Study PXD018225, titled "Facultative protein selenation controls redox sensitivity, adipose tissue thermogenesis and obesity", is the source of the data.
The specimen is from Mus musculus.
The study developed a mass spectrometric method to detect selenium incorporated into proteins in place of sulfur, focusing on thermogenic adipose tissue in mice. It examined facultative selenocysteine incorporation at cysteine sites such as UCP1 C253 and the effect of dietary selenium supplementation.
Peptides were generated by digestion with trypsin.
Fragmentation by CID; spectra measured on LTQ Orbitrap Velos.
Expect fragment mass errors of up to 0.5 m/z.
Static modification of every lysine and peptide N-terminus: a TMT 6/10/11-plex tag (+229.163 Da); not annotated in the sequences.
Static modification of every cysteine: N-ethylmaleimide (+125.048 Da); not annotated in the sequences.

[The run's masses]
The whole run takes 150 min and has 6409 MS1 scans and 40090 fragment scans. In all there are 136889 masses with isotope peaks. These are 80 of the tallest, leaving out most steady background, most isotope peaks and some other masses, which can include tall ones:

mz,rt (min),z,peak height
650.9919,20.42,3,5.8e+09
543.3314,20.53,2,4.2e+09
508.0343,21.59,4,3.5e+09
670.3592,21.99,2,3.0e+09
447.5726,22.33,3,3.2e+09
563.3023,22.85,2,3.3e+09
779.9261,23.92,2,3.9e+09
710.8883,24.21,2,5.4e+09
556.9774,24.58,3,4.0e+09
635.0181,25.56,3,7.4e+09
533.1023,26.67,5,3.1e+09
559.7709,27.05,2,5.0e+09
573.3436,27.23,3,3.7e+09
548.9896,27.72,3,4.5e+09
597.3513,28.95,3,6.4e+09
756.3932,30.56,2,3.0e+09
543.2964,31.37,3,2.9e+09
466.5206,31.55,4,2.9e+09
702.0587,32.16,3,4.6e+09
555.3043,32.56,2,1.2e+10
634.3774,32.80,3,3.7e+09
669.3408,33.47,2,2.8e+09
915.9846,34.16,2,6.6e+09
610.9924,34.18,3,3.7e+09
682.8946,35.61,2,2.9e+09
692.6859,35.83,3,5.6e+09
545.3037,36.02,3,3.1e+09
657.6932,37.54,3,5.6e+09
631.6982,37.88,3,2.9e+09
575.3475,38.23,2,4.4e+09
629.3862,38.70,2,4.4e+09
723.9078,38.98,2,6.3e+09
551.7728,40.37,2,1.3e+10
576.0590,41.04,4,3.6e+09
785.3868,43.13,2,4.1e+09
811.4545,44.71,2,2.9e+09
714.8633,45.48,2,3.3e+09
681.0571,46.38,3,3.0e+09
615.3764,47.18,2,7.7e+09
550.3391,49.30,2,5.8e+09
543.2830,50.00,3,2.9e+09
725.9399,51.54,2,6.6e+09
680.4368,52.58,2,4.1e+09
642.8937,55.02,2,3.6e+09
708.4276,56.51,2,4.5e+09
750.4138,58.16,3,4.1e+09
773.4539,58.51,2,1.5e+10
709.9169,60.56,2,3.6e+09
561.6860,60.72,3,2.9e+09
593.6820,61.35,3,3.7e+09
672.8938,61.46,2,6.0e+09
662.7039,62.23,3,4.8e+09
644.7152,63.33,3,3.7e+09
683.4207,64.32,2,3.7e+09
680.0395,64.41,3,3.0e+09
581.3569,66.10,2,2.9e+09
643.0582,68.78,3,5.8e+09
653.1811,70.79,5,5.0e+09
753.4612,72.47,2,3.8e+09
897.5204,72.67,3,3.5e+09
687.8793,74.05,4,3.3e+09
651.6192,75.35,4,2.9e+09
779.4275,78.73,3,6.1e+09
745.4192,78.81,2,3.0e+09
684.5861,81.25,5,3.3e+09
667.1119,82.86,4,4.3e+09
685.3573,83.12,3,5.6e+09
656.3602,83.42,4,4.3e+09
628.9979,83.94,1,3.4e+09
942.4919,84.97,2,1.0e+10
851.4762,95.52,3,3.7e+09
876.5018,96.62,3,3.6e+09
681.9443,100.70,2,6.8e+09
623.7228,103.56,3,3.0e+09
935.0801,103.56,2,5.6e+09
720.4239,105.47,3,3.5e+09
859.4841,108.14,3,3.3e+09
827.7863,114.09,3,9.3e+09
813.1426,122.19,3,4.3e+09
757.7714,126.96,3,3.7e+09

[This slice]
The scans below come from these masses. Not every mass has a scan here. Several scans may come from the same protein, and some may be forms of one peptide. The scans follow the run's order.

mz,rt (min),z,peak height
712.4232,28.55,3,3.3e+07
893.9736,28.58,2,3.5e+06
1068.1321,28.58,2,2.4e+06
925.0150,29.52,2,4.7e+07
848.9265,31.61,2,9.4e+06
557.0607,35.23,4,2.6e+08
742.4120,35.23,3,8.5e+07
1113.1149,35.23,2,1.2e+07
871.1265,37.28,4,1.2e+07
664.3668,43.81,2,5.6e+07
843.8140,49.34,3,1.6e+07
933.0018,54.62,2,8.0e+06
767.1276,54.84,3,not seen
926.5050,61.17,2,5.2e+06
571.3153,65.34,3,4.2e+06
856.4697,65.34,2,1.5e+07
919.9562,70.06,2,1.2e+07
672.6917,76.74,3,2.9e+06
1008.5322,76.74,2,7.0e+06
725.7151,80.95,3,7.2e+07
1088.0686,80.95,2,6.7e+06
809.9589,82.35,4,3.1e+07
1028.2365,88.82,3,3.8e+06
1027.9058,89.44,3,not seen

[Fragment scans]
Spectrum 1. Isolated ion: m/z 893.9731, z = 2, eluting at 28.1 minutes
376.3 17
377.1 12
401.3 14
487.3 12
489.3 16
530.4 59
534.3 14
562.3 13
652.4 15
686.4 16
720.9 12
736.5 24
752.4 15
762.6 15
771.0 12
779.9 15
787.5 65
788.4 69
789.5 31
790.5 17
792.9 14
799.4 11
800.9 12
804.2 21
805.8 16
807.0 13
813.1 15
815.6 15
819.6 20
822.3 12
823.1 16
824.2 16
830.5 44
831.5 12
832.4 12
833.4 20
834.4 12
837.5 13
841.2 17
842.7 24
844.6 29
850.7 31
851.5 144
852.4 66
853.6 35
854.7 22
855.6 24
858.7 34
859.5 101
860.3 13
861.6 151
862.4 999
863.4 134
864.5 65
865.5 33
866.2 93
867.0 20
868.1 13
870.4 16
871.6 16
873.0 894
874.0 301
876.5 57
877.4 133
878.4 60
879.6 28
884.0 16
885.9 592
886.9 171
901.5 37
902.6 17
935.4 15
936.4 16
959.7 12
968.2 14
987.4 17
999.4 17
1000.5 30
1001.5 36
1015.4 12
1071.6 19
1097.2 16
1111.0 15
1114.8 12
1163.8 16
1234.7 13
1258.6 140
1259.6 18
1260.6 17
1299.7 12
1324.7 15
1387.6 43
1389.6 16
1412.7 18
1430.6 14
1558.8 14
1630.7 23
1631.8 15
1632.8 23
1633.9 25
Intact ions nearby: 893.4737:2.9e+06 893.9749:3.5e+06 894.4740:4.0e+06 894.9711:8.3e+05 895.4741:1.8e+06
Annotation: none
Suggested sequence: unknown

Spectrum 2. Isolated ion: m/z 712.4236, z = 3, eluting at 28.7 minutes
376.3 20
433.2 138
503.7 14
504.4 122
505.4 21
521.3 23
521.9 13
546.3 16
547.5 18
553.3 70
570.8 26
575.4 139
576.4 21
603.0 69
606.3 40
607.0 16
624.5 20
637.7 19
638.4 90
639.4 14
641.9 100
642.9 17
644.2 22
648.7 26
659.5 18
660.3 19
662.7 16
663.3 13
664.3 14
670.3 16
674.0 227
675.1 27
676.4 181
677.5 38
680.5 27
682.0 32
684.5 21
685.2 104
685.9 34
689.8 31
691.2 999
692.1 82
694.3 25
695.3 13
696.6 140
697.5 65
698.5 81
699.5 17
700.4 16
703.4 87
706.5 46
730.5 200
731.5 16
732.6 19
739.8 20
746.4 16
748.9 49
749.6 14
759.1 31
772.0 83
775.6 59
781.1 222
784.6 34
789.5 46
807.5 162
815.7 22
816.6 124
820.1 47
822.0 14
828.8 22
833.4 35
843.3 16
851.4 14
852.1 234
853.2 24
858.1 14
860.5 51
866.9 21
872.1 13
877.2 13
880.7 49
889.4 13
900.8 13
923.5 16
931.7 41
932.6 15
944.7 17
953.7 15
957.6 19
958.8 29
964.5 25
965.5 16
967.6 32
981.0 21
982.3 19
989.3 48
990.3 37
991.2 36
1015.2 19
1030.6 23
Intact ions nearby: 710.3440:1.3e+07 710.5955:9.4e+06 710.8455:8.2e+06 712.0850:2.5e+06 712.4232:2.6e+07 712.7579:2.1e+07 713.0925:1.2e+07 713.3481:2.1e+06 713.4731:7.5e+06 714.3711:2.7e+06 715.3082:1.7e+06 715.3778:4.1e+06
Annotation: 433.2 [y2]; 504.4 [y3]; 575.4 [y4]; 676.4 [y5]; 789.5 [y6]; 860.5 [y7]; 931.7 [y8]; 1030.6 [y9]; 638.4 [b7^2+]; 674.0 [b8^2+]; 730.5 [b9^2+]; 781.1 [b10^2+]; 852.1 [b12^2+]; 772.0 [b10-18^2+]; 576.4 [y4 isotope]; 677.5 [y5 isotope]; 932.6 [y8 isotope]
Suggested sequence: QM[+15.9949]KNEVAALTAAGK [99%]

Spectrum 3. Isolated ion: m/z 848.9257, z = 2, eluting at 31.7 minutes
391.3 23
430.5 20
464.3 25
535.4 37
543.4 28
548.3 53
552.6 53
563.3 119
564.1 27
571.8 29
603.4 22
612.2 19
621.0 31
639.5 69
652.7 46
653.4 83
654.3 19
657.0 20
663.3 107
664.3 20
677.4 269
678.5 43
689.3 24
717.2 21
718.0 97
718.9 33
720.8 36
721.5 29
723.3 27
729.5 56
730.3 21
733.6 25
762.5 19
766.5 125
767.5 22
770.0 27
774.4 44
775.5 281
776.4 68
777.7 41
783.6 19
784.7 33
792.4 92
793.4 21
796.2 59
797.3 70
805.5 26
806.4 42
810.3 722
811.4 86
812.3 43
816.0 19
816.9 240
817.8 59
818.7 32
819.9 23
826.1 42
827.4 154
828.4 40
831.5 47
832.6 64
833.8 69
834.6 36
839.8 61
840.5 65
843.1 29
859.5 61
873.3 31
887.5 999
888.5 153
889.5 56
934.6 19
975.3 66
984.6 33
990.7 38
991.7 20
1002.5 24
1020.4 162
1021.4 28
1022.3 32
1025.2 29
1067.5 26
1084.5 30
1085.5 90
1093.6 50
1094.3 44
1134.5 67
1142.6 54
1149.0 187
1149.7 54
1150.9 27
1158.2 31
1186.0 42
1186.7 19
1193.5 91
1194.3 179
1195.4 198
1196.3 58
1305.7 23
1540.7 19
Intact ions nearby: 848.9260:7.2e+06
Annotation: 612.2 [y5]; 810.3 [y7]; 1020.4 [y9]; 1134.5 [y10]; 464.3 [b2]; 563.3 [b3]; 677.4 [b4]; 774.4 [b5]; 887.5 [b6]; 984.6 [b7]; 1085.5 [b8]; 1142.6 [b9]; 1305.7 [b10]; 653.4 [b10^2+]; 718.0 [b11^2+]; 775.5 [b12^2+]; 1002.5 [y9-18]; 1067.5 [b8-18]; 766.5 [b12-18^2+]; 535.4 [a3]; 859.5 [a6]; 678.5 [b4 isotope]; 811.4 [y7 isotope]; 888.5 [b6 isotope]; 1021.4 [y9 isotope]
Suggested sequence: PHVNPLPTGYEDE [99%]

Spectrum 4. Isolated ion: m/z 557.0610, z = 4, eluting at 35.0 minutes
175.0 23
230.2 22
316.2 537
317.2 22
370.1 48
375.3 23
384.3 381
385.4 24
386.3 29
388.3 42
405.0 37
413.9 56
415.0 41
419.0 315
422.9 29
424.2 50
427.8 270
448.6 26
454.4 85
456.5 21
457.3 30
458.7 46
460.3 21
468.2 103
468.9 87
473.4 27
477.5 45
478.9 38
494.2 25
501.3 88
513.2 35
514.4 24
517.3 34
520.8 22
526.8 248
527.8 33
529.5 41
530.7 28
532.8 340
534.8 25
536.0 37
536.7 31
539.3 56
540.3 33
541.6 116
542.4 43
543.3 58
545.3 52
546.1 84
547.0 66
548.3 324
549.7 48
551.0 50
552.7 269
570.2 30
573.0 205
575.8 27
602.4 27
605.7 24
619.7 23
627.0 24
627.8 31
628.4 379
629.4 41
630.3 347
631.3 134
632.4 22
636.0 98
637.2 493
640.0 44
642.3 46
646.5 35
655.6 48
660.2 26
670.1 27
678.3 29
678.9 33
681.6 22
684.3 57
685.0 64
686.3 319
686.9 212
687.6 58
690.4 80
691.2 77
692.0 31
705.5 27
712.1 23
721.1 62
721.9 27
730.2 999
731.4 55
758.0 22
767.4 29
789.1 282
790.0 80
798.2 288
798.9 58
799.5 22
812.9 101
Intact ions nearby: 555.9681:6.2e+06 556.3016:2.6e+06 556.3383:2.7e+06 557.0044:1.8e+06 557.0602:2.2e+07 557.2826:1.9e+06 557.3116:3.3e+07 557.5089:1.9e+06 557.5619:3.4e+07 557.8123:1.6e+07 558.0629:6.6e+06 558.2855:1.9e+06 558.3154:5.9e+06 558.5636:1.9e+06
Annotation: 175.0 [y1]; 316.2 [y3^2+]; 573.0 [y7^2+]; 686.3 [y9^2+]; 730.2 [y10^2+]; 388.3 [b2]; 501.3 [b3]; 630.3 [b4]; 767.4 [b5]; 384.3 [b5^2+]; 427.8 [b6^2+]; 541.6 [b8^2+]; 798.2 [b12^2+]; 468.2 [b7-18^2+]; 789.1 [b12-18^2+]; 637.2 [y8^2+ or y14^3+]; 552.7 [parent-18^4+]
Suggested sequence: SALEHSVQCAVDVKR [99%]

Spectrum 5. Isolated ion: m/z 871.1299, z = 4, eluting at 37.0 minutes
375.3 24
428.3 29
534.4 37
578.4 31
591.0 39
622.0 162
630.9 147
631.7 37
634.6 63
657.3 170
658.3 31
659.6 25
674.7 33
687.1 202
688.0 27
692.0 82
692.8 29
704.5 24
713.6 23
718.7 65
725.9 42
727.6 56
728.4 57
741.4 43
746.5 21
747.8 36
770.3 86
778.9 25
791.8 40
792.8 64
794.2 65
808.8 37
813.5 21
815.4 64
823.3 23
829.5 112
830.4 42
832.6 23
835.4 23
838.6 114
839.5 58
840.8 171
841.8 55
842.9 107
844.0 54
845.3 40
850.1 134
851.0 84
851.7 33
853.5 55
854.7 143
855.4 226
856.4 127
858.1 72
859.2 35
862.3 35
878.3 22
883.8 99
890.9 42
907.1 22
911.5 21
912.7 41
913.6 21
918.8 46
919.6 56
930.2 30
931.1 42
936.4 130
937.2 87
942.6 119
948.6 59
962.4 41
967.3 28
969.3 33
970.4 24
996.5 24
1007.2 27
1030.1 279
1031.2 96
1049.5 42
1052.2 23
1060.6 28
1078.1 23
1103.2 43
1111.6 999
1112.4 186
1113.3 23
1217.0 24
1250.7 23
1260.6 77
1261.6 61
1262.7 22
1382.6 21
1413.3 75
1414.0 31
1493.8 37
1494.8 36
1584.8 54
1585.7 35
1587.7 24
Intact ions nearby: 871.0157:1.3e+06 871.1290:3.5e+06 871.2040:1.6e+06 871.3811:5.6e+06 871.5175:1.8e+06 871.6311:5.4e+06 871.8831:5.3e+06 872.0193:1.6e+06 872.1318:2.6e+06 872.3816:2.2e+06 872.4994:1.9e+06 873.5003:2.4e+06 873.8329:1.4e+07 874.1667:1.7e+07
Annotation: 657.3 [y5]; 728.4 [y6]; 815.4 [y7]; 962.4 [y8]; 1049.5 [y9]; 630.9 [y11^2+]; 842.9 [b13^2+]; 1030.1 [b16^2+]; 1111.6 [b17^2+]; 1217.0 [b19^2+]; 658.3 [y5 isotope]
Suggested sequence: DGPMCM[+15.9949]HDNQGGAPNYYPNSFSAPEQQR [65%] or DGPM[+15.9949]CMHDNQGGAPNYYPNSFSAPEQQR [25%]
The peaks do not settle the modification site.

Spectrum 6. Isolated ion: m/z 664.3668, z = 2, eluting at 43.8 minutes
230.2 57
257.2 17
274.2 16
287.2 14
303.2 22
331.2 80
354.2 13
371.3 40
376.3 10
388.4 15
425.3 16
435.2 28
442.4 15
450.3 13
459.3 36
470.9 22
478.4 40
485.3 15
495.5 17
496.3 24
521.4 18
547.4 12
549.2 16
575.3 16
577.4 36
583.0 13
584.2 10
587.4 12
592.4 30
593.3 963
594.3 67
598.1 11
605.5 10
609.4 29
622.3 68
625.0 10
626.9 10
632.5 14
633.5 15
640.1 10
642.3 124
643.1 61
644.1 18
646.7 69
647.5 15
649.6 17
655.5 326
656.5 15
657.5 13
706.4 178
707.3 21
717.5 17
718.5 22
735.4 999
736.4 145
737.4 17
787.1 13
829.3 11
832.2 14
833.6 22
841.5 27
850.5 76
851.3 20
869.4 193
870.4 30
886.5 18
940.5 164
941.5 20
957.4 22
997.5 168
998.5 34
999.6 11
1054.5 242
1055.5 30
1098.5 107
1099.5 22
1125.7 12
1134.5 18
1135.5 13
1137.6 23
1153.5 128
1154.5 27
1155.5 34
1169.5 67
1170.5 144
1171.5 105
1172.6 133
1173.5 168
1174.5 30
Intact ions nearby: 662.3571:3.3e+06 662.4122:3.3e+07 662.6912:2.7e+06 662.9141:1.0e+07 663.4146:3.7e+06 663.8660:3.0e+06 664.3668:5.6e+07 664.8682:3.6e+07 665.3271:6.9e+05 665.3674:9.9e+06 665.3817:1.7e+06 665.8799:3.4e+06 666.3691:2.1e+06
Annotation: none
Suggested sequence: no peptide assigned

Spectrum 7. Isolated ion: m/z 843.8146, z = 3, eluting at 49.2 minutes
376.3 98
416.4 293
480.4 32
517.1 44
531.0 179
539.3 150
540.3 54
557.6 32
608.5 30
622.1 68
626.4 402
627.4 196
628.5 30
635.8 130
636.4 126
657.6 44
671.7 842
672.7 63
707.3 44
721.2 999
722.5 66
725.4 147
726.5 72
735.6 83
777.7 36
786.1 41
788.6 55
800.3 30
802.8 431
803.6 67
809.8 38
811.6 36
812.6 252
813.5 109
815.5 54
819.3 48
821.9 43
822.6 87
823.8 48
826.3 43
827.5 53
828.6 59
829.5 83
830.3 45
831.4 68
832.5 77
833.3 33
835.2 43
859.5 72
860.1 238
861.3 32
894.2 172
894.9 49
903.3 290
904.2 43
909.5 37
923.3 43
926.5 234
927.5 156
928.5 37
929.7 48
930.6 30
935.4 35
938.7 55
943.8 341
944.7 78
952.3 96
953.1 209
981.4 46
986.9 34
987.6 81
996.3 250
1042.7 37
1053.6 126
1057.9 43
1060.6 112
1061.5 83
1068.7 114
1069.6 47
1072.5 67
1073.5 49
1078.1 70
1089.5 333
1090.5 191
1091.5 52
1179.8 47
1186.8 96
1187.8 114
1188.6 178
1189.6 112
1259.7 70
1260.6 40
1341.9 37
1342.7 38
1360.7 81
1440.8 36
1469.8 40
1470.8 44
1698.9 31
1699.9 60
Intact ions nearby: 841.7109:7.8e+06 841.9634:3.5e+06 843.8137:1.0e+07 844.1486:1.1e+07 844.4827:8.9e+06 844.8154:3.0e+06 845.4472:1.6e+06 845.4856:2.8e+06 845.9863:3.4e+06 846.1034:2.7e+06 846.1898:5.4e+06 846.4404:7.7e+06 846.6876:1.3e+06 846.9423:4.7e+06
Annotation: 376.3 [y1]; 539.3 [y2]; 626.4 [y3]; 725.4 [y4]; 812.6 [y5]; 926.5 [y6]; 1089.5 [y7]; 1188.6 [y8]; 1259.7 [y9]; 1469.8 [y11]; 735.6 [y11^2+]; 786.1 [y12^2+]; 1698.9 [y13]; 831.4 [b3]; 416.4 [b3^2+]; 1060.6 [b5]; 531.0 [b5^2+]; 635.8 [b7^2+]; 1341.9 [b8]; 671.7 [b8^2+]; 1440.8 [b9]; 721.2 [b9^2+]; 802.8 [b10^2+]; 859.5 [b11^2+]; 903.3 [b12^2+]; 996.3 [b14^2+]; 909.5 [y6-17]; 894.2 [b12-18^2+]; 943.8 [b13-18^2+]; 1068.7 [b15-18^2+]; 540.3 [y2 isotope]; 627.4 [y3 isotope]; 726.5 [y4 isotope]; 927.5 [y6 isotope]; 1061.5 [b5 isotope]; 1090.5 [y7 isotope]; 1189.6 [y8 isotope]; 1260.6 [y9 isotope]; 1342.7 [b8 isotope]; 1470.8 [y11 isotope]
Suggested sequence: EKDQTPLAVYNSVSYK [99%]

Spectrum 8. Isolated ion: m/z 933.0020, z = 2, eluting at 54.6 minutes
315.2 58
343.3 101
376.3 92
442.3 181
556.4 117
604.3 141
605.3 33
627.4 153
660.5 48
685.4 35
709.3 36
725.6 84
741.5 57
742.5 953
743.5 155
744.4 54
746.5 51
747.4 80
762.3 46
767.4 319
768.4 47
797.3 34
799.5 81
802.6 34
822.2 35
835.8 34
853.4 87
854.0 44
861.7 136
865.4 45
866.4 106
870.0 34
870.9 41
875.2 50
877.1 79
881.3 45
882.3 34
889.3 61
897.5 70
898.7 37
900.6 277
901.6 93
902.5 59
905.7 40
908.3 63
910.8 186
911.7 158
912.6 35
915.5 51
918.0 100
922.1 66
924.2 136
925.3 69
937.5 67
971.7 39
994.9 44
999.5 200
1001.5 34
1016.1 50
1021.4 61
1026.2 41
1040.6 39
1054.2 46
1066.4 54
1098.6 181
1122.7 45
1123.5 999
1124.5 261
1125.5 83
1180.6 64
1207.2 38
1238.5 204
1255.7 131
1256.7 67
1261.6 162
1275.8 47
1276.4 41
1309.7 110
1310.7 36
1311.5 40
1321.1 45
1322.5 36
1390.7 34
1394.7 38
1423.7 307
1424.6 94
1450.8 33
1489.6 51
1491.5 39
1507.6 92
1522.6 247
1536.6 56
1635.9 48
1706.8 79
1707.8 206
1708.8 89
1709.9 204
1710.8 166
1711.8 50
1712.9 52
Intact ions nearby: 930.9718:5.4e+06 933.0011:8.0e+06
Annotation: 376.3 [y1]; 604.3 [y2]; 767.4 [y3]; 866.4 [y4]; 937.5 [y5]; 1123.5 [y7]; 1238.5 [y8]; 1309.7 [y9]; 1423.7 [y10]; 1522.6 [y11]; 343.3 [b1]; 442.3 [b2]; 556.4 [b3]; 627.4 [b4]; 742.5 [b5]; 799.5 [b6]; 999.5 [b8]; 1098.6 [b9]; 1261.6 [b10]; 1489.6 [b11]; 315.2 [a1]; 924.2 [parent-18^2+]; 605.3 [y2 isotope]; 743.5 [b5 isotope]; 768.4 [y3 isotope]; 1124.5 [y7 isotope]; 1310.7 [y9 isotope]; 1424.6 [y10 isotope]
Suggested sequence: LVNADGEAVYCK [99%]

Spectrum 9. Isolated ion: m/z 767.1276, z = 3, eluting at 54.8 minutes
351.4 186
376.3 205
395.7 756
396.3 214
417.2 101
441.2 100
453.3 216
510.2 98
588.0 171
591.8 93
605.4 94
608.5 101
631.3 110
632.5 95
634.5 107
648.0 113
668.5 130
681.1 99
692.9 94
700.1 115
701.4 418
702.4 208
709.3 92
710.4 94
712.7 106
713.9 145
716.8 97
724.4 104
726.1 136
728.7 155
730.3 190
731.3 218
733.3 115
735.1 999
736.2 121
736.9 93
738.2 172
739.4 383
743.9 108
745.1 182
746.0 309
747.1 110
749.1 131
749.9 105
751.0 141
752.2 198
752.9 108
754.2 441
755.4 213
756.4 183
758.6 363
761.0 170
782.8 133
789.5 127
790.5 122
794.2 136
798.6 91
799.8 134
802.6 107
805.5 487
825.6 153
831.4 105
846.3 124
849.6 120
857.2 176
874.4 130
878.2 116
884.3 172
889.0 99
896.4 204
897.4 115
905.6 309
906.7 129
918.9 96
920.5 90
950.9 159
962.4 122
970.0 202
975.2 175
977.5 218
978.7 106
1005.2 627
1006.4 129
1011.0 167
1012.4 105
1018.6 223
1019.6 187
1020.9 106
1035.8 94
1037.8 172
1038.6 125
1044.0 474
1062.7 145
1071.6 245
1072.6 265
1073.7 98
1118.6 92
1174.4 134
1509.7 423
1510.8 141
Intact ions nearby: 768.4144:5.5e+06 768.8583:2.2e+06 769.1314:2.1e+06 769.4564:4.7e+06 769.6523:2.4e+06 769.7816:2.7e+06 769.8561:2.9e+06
Annotation: 376.3 [y1]; 790.5 [y3]; 395.7 [y3^2+]; 905.6 [y4]; 453.3 [y4^2+]; 1018.6 [y5]; 588.0 [y7^2+]; 857.2 [y12^2+]; 1012.4 [b7]; 591.8 [b9^2+]; 1509.7 [b12]; 962.4 [b14^2+]; 441.2 [b2-17]; 701.4 [b4 or y9^2+]; 906.7 [y4 isotope]; 1510.8 [b12 isotope]
Suggested sequence: NNENPTLLGVLN[+0.9840]GKK [99%]

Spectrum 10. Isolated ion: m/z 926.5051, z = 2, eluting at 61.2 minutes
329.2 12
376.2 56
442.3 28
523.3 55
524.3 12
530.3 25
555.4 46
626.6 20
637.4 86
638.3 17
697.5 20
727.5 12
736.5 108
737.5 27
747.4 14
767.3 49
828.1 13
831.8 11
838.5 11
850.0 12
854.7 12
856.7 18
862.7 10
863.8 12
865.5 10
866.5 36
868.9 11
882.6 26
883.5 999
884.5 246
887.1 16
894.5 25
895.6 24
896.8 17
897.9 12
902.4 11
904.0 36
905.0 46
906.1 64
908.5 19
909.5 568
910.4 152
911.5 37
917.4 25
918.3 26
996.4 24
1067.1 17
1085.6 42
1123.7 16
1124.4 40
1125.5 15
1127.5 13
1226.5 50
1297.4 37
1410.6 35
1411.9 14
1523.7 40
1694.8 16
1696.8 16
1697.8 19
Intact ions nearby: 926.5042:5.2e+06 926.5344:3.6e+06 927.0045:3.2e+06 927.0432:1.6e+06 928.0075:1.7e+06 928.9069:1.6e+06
Annotation: 376.2 [y1]; 767.3 [y3]; 882.6 [y4]; 996.4 [y5]; 1226.5 [y7]; 1410.6 [y9]; 1523.7 [y10]; 329.2 [b1]; 442.3 [b2]; 555.4 [b3]; 626.6 [b4]; 727.5 [b5]; 1085.6 [b8]; 838.5 [b6-18]; 917.4 [parent-18^2+]
Suggested sequence: VILATENDYCK [90%]

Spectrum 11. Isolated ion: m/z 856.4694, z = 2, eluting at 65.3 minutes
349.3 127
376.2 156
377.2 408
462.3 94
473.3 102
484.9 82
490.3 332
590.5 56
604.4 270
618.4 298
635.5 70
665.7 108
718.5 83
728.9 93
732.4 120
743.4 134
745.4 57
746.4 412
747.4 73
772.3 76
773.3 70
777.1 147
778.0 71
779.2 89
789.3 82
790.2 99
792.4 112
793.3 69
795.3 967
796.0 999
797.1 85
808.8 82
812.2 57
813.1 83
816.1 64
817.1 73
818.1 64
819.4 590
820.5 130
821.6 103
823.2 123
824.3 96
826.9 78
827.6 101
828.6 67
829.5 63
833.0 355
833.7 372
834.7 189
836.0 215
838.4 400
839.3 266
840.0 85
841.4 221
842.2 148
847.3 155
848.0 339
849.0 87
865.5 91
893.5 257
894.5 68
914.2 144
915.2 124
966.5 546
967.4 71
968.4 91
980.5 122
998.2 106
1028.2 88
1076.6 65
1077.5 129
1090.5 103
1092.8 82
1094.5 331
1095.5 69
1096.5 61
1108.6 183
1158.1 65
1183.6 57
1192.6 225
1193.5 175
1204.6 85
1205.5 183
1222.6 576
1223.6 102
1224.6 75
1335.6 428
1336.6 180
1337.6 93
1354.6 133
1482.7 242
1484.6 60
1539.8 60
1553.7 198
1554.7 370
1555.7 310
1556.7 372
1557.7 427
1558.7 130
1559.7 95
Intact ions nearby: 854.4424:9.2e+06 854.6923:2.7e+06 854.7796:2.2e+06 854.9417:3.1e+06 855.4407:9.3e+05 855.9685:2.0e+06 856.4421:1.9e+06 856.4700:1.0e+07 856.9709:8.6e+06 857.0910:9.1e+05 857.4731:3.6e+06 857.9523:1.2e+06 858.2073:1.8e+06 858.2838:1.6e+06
Annotation: 376.2 [y1]; 604.4 [y2]; 732.4 [y3]; 819.4 [y4]; 966.5 [y5]; 1094.5 [y6]; 1222.6 [y7]; 1335.6 [y8]; 377.2 [b1]; 490.3 [b2]; 618.4 [b3]; 746.4 [b4]; 893.5 [b5]; 980.5 [b6]; 1108.6 [b7]; 1076.6 [y6-18]; 1077.5 [y6-17]; 1204.6 [y7-18]; 1205.5 [y7-17]; 1090.5 [b7-18]; 349.3 [a1]; 462.3 [a2]; 590.5 [a3]; 718.5 [a4]; 847.3 [parent-18^2+]; 747.4 [b4 isotope]; 820.5 [y4 isotope]; 894.5 [b5 isotope]; 967.4 [y5 isotope]; 1095.5 [y6 isotope]; 1223.6 [y7 isotope]
Suggested sequence: FIQQFSQCK [99%]

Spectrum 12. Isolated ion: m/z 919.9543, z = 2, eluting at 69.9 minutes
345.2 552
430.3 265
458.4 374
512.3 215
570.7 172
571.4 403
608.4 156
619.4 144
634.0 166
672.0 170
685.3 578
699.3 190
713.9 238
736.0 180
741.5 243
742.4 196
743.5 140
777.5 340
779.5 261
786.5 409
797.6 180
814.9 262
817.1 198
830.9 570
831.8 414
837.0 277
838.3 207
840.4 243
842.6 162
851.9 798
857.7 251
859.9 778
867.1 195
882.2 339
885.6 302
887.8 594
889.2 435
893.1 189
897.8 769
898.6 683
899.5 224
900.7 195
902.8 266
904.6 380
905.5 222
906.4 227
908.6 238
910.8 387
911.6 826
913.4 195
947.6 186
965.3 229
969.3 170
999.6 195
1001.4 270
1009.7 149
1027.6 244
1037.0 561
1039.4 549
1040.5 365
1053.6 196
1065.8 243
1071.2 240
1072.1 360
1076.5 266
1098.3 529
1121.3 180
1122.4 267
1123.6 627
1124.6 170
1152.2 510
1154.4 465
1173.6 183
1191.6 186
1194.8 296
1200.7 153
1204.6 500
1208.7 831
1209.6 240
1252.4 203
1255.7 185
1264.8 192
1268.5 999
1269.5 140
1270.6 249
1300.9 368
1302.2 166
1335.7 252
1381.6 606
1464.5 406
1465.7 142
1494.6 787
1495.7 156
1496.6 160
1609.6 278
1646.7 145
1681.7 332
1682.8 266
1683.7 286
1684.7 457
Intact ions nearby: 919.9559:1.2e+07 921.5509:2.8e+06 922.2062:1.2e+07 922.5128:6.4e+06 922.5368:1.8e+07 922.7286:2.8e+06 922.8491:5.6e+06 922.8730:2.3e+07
Annotation: 1154.4 [y8]; 1268.5 [y9]; 1381.6 [y10]; 1494.6 [y11]; 345.2 [b1]; 571.4 [b3]; 685.3 [b4]; 913.4 [b5]; 1076.5 [b6]; 1204.6 [b7]; 1335.7 [b8]; 1464.5 [b9]; 1646.7 [b11-18]; 430.3 [a2]; 910.8 [parent-18^2+]; 1269.5 [y9 isotope]; 1495.7 [y11 isotope]
Suggested sequence: DLLNCYQMETVR [99%]

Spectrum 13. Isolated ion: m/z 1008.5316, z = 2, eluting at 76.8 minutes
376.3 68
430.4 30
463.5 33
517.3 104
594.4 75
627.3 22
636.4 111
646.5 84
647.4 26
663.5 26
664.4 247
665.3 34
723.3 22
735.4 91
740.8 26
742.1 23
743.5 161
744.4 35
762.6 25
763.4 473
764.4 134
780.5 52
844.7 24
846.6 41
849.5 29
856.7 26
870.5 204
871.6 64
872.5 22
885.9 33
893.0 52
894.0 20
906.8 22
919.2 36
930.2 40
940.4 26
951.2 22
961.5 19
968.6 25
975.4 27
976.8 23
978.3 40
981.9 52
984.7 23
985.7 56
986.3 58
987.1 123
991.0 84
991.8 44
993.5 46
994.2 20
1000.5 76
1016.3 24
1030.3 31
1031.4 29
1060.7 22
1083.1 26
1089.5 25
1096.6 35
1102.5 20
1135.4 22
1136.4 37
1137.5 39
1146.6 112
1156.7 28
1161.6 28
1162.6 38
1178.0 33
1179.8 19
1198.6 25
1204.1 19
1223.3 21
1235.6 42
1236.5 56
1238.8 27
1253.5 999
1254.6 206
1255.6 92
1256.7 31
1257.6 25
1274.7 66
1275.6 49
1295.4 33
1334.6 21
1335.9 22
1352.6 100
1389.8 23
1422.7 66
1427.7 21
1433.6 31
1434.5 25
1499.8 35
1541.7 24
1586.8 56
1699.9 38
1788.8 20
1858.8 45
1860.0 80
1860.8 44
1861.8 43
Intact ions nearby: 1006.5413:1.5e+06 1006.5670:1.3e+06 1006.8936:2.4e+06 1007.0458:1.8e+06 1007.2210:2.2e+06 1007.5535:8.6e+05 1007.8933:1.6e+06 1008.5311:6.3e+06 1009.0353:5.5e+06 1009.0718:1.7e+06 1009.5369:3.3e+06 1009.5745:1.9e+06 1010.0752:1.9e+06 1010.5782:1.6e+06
Annotation: 376.3 [y1]; 594.4 [y3]; 723.3 [y4]; 870.5 [y5]; 1253.5 [y9]; 627.3 [y9^2+]; 1352.6 [y10]; 1499.8 [y11]; 1586.8 [y12]; 1699.9 [y13]; 430.4 [b2]; 517.3 [b3]; 664.4 [b4]; 763.4 [b5]; 1146.6 [b9]; 1422.7 [b11]; 1235.6 [y9-18]; 1236.5 [y9-17]; 1334.6 [y10-18]; 646.5 [b4-18]; 636.4 [a4]; 735.4 [a5]; 647.4 [b4-18 isotope]; 665.3 [b4 isotope]; 764.4 [b5 isotope]; 871.6 [y5 isotope]; 1254.6 [y9 isotope]
Suggested sequence: SLSFVPGNDFEMSK [99%]

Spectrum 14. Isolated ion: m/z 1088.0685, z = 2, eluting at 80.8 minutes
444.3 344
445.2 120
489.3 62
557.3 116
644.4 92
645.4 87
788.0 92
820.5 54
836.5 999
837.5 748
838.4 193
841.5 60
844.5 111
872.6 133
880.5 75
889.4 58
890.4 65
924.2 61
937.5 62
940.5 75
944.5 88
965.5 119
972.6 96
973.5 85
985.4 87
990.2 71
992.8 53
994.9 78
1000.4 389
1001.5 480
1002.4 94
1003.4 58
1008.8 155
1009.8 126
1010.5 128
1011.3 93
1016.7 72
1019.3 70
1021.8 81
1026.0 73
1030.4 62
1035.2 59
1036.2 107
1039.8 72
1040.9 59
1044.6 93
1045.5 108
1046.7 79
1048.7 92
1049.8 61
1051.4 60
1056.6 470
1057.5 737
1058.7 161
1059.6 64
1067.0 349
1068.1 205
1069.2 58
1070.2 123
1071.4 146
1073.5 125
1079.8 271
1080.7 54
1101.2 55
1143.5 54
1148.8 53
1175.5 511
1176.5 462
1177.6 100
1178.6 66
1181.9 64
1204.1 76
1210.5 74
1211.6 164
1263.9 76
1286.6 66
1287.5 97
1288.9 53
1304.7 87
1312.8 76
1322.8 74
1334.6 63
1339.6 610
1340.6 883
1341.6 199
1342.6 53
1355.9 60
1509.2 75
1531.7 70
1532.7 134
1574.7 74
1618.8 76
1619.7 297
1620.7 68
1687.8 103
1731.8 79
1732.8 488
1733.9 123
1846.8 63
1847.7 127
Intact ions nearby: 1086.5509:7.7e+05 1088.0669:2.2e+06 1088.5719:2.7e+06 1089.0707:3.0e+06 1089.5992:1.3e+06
Annotation: 489.3 [y3]; 836.5 [y6]; 965.5 [y7]; 1175.5 [y9]; 1531.7 [y11]; 1618.8 [y12]; 1731.8 [y13]; 1846.8 [y14]; 444.3 [b2]; 557.3 [b3]; 644.4 [b4]; 872.6 [b5]; 1000.4 [b6]; 1210.5 [b8]; 1339.6 [b9]; 1286.6 [y10-17]; 844.5 [a5]; 972.6 [a6]; 445.2 [b2 isotope]; 1176.5 [y9 isotope]
Suggested sequence: VDLSCQPLEPHLWQR [99%]

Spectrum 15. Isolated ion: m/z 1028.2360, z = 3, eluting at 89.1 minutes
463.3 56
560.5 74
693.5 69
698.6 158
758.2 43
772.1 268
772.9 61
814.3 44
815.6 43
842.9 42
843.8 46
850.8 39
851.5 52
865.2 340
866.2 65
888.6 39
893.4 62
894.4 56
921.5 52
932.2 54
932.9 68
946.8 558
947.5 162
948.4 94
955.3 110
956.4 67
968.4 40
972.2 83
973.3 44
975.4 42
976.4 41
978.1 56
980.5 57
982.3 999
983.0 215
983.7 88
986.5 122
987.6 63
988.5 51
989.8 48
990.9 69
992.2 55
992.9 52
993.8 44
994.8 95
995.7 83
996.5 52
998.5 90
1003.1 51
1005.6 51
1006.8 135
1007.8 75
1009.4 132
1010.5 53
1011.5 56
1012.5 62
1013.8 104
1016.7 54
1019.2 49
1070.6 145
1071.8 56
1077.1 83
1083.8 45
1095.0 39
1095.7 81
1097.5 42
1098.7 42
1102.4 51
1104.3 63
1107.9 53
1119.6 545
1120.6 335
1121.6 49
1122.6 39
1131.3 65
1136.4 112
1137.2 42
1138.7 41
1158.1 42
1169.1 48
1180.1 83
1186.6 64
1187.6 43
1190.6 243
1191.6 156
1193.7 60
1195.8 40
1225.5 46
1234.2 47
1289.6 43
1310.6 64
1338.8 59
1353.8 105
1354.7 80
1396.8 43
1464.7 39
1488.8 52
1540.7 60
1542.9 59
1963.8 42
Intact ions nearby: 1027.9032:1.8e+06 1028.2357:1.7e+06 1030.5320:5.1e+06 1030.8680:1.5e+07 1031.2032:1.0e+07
Annotation: 463.3 [y2]; 693.5 [y4]; 893.4 [y6]; 1119.6 [y8]; 1190.6 [y9]; 815.6 [b3]; 1098.7 [b6]; 698.6 [b9^2+]; 1542.9 [b10]; 772.1 [b10^2+]; 865.2 [b11^2+]; 946.8 [b12^2+]; 982.3 [b13^2+]; 1138.7 [b16^2+]; 983.7 [y15-18^2+]; 1070.6 [a6]; 1353.8 [b20^2+ or y10]; 1120.6 [y8 isotope]; 1191.6 [y9 isotope]
Suggested sequence: VKEPGESPIFWYAPESLTESK as its M+1 isotope [99%]

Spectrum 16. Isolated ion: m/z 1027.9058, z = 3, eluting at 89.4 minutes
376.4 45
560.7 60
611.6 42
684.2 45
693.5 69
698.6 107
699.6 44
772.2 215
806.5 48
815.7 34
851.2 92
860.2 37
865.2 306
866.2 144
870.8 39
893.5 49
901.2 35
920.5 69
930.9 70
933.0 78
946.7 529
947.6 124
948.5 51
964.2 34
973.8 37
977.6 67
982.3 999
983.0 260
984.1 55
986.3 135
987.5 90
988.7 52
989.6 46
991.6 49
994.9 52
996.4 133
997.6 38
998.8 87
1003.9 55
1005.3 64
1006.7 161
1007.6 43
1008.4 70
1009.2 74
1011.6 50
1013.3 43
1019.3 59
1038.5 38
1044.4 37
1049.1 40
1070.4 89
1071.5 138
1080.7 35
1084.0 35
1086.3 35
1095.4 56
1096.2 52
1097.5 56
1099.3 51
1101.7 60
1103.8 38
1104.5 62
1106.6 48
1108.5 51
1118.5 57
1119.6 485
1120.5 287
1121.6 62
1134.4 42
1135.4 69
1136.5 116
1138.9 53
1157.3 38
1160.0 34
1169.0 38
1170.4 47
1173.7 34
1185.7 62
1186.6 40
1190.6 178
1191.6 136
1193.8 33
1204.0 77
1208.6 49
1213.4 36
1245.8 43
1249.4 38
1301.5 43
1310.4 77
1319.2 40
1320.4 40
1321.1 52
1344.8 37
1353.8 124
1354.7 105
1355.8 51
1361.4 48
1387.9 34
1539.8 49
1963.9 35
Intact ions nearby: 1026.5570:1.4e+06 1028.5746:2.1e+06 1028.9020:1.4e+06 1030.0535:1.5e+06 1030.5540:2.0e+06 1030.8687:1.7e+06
Annotation: 376.4 [y1]; 693.5 [y4]; 806.5 [y5]; 893.5 [y6]; 1119.6 [y8]; 1190.6 [y9]; 1539.8 [y11]; 815.7 [b3]; 1185.7 [b7]; 698.6 [b9^2+]; 772.2 [b10^2+]; 865.2 [b11^2+]; 946.7 [b12^2+]; 982.3 [b13^2+]; 1245.8 [b18^2+]; 1080.7 [b6-18]; 1353.8 [b20^2+ or y10]; 1120.5 [y8 isotope]; 1186.6 [b7 isotope]; 1191.6 [y9 isotope]
Suggested sequence: VKEPGESPIFWYAPESLTESK [99%]

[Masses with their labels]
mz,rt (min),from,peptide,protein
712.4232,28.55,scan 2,QM[+15.9949]KNEVAALTAAGK,Atp5f1c
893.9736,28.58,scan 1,unassigned,-
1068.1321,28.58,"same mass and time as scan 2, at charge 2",QM[+15.9949]KNEVAALTAAGK,Atp5f1c
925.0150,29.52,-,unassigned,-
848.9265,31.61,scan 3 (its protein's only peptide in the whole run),PHVNPLPTGYEDE,Cox6a1 (rests on one peptide)
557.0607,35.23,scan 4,SALEHSVQCAVDVKR,Cat
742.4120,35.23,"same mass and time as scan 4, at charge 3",SALEHSVQCAVDVKR,Cat
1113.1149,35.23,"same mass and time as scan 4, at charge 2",SALEHSVQCAVDVKR,Cat
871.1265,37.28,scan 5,DGPMCM[+15.9949]HDNQGGAPNYYPNSFSAPEQQR (site uncertain),Cat
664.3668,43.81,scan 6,unassigned,-
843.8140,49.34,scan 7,EKDQTPLAVYNSVSYK,Jak2
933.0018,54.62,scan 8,LVNADGEAVYCK,Cat
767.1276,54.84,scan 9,NNENPTLLGVLN[+0.9840]GKK,Agpat4
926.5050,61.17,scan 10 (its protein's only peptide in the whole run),VILATENDYCK,Zmat3 (rests on one peptide)
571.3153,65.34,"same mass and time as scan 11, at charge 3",FIQQFSQCK,Jak2
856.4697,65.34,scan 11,FIQQFSQCK,Jak2
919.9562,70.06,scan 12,DLLNCYQMETVR,Jak2
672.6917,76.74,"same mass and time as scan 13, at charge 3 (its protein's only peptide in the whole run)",SLSFVPGNDFEMSK,Arid1a (rests on one peptide)
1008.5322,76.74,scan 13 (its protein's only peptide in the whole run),SLSFVPGNDFEMSK,Arid1a (rests on one peptide)
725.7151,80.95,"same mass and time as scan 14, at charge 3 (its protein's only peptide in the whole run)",VDLSCQPLEPHLWQR,Samd9l (rests on one peptide)
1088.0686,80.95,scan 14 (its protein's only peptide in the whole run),VDLSCQPLEPHLWQR,Samd9l (rests on one peptide)
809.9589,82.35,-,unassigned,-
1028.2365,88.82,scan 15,VKEPGESPIFWYAPESLTESK as its M+1 isotope,Jak2
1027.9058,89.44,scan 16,VKEPGESPIFWYAPESLTESK,Jak2

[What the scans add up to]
- Scans 4, 5 and 8: 3 peptides of Catalase (Cat, P24270). These scans cover residues 222-233 and 389-431 of its 527 residues.
- Scans 7, 11, 12, 15 and 16: 4 peptides of Tyrosine-protein kinase JAK2 (Jak2, Q62120). These scans cover residues 192-207, 236-244, 476-487 and 1010-1030 of its 1132 residues.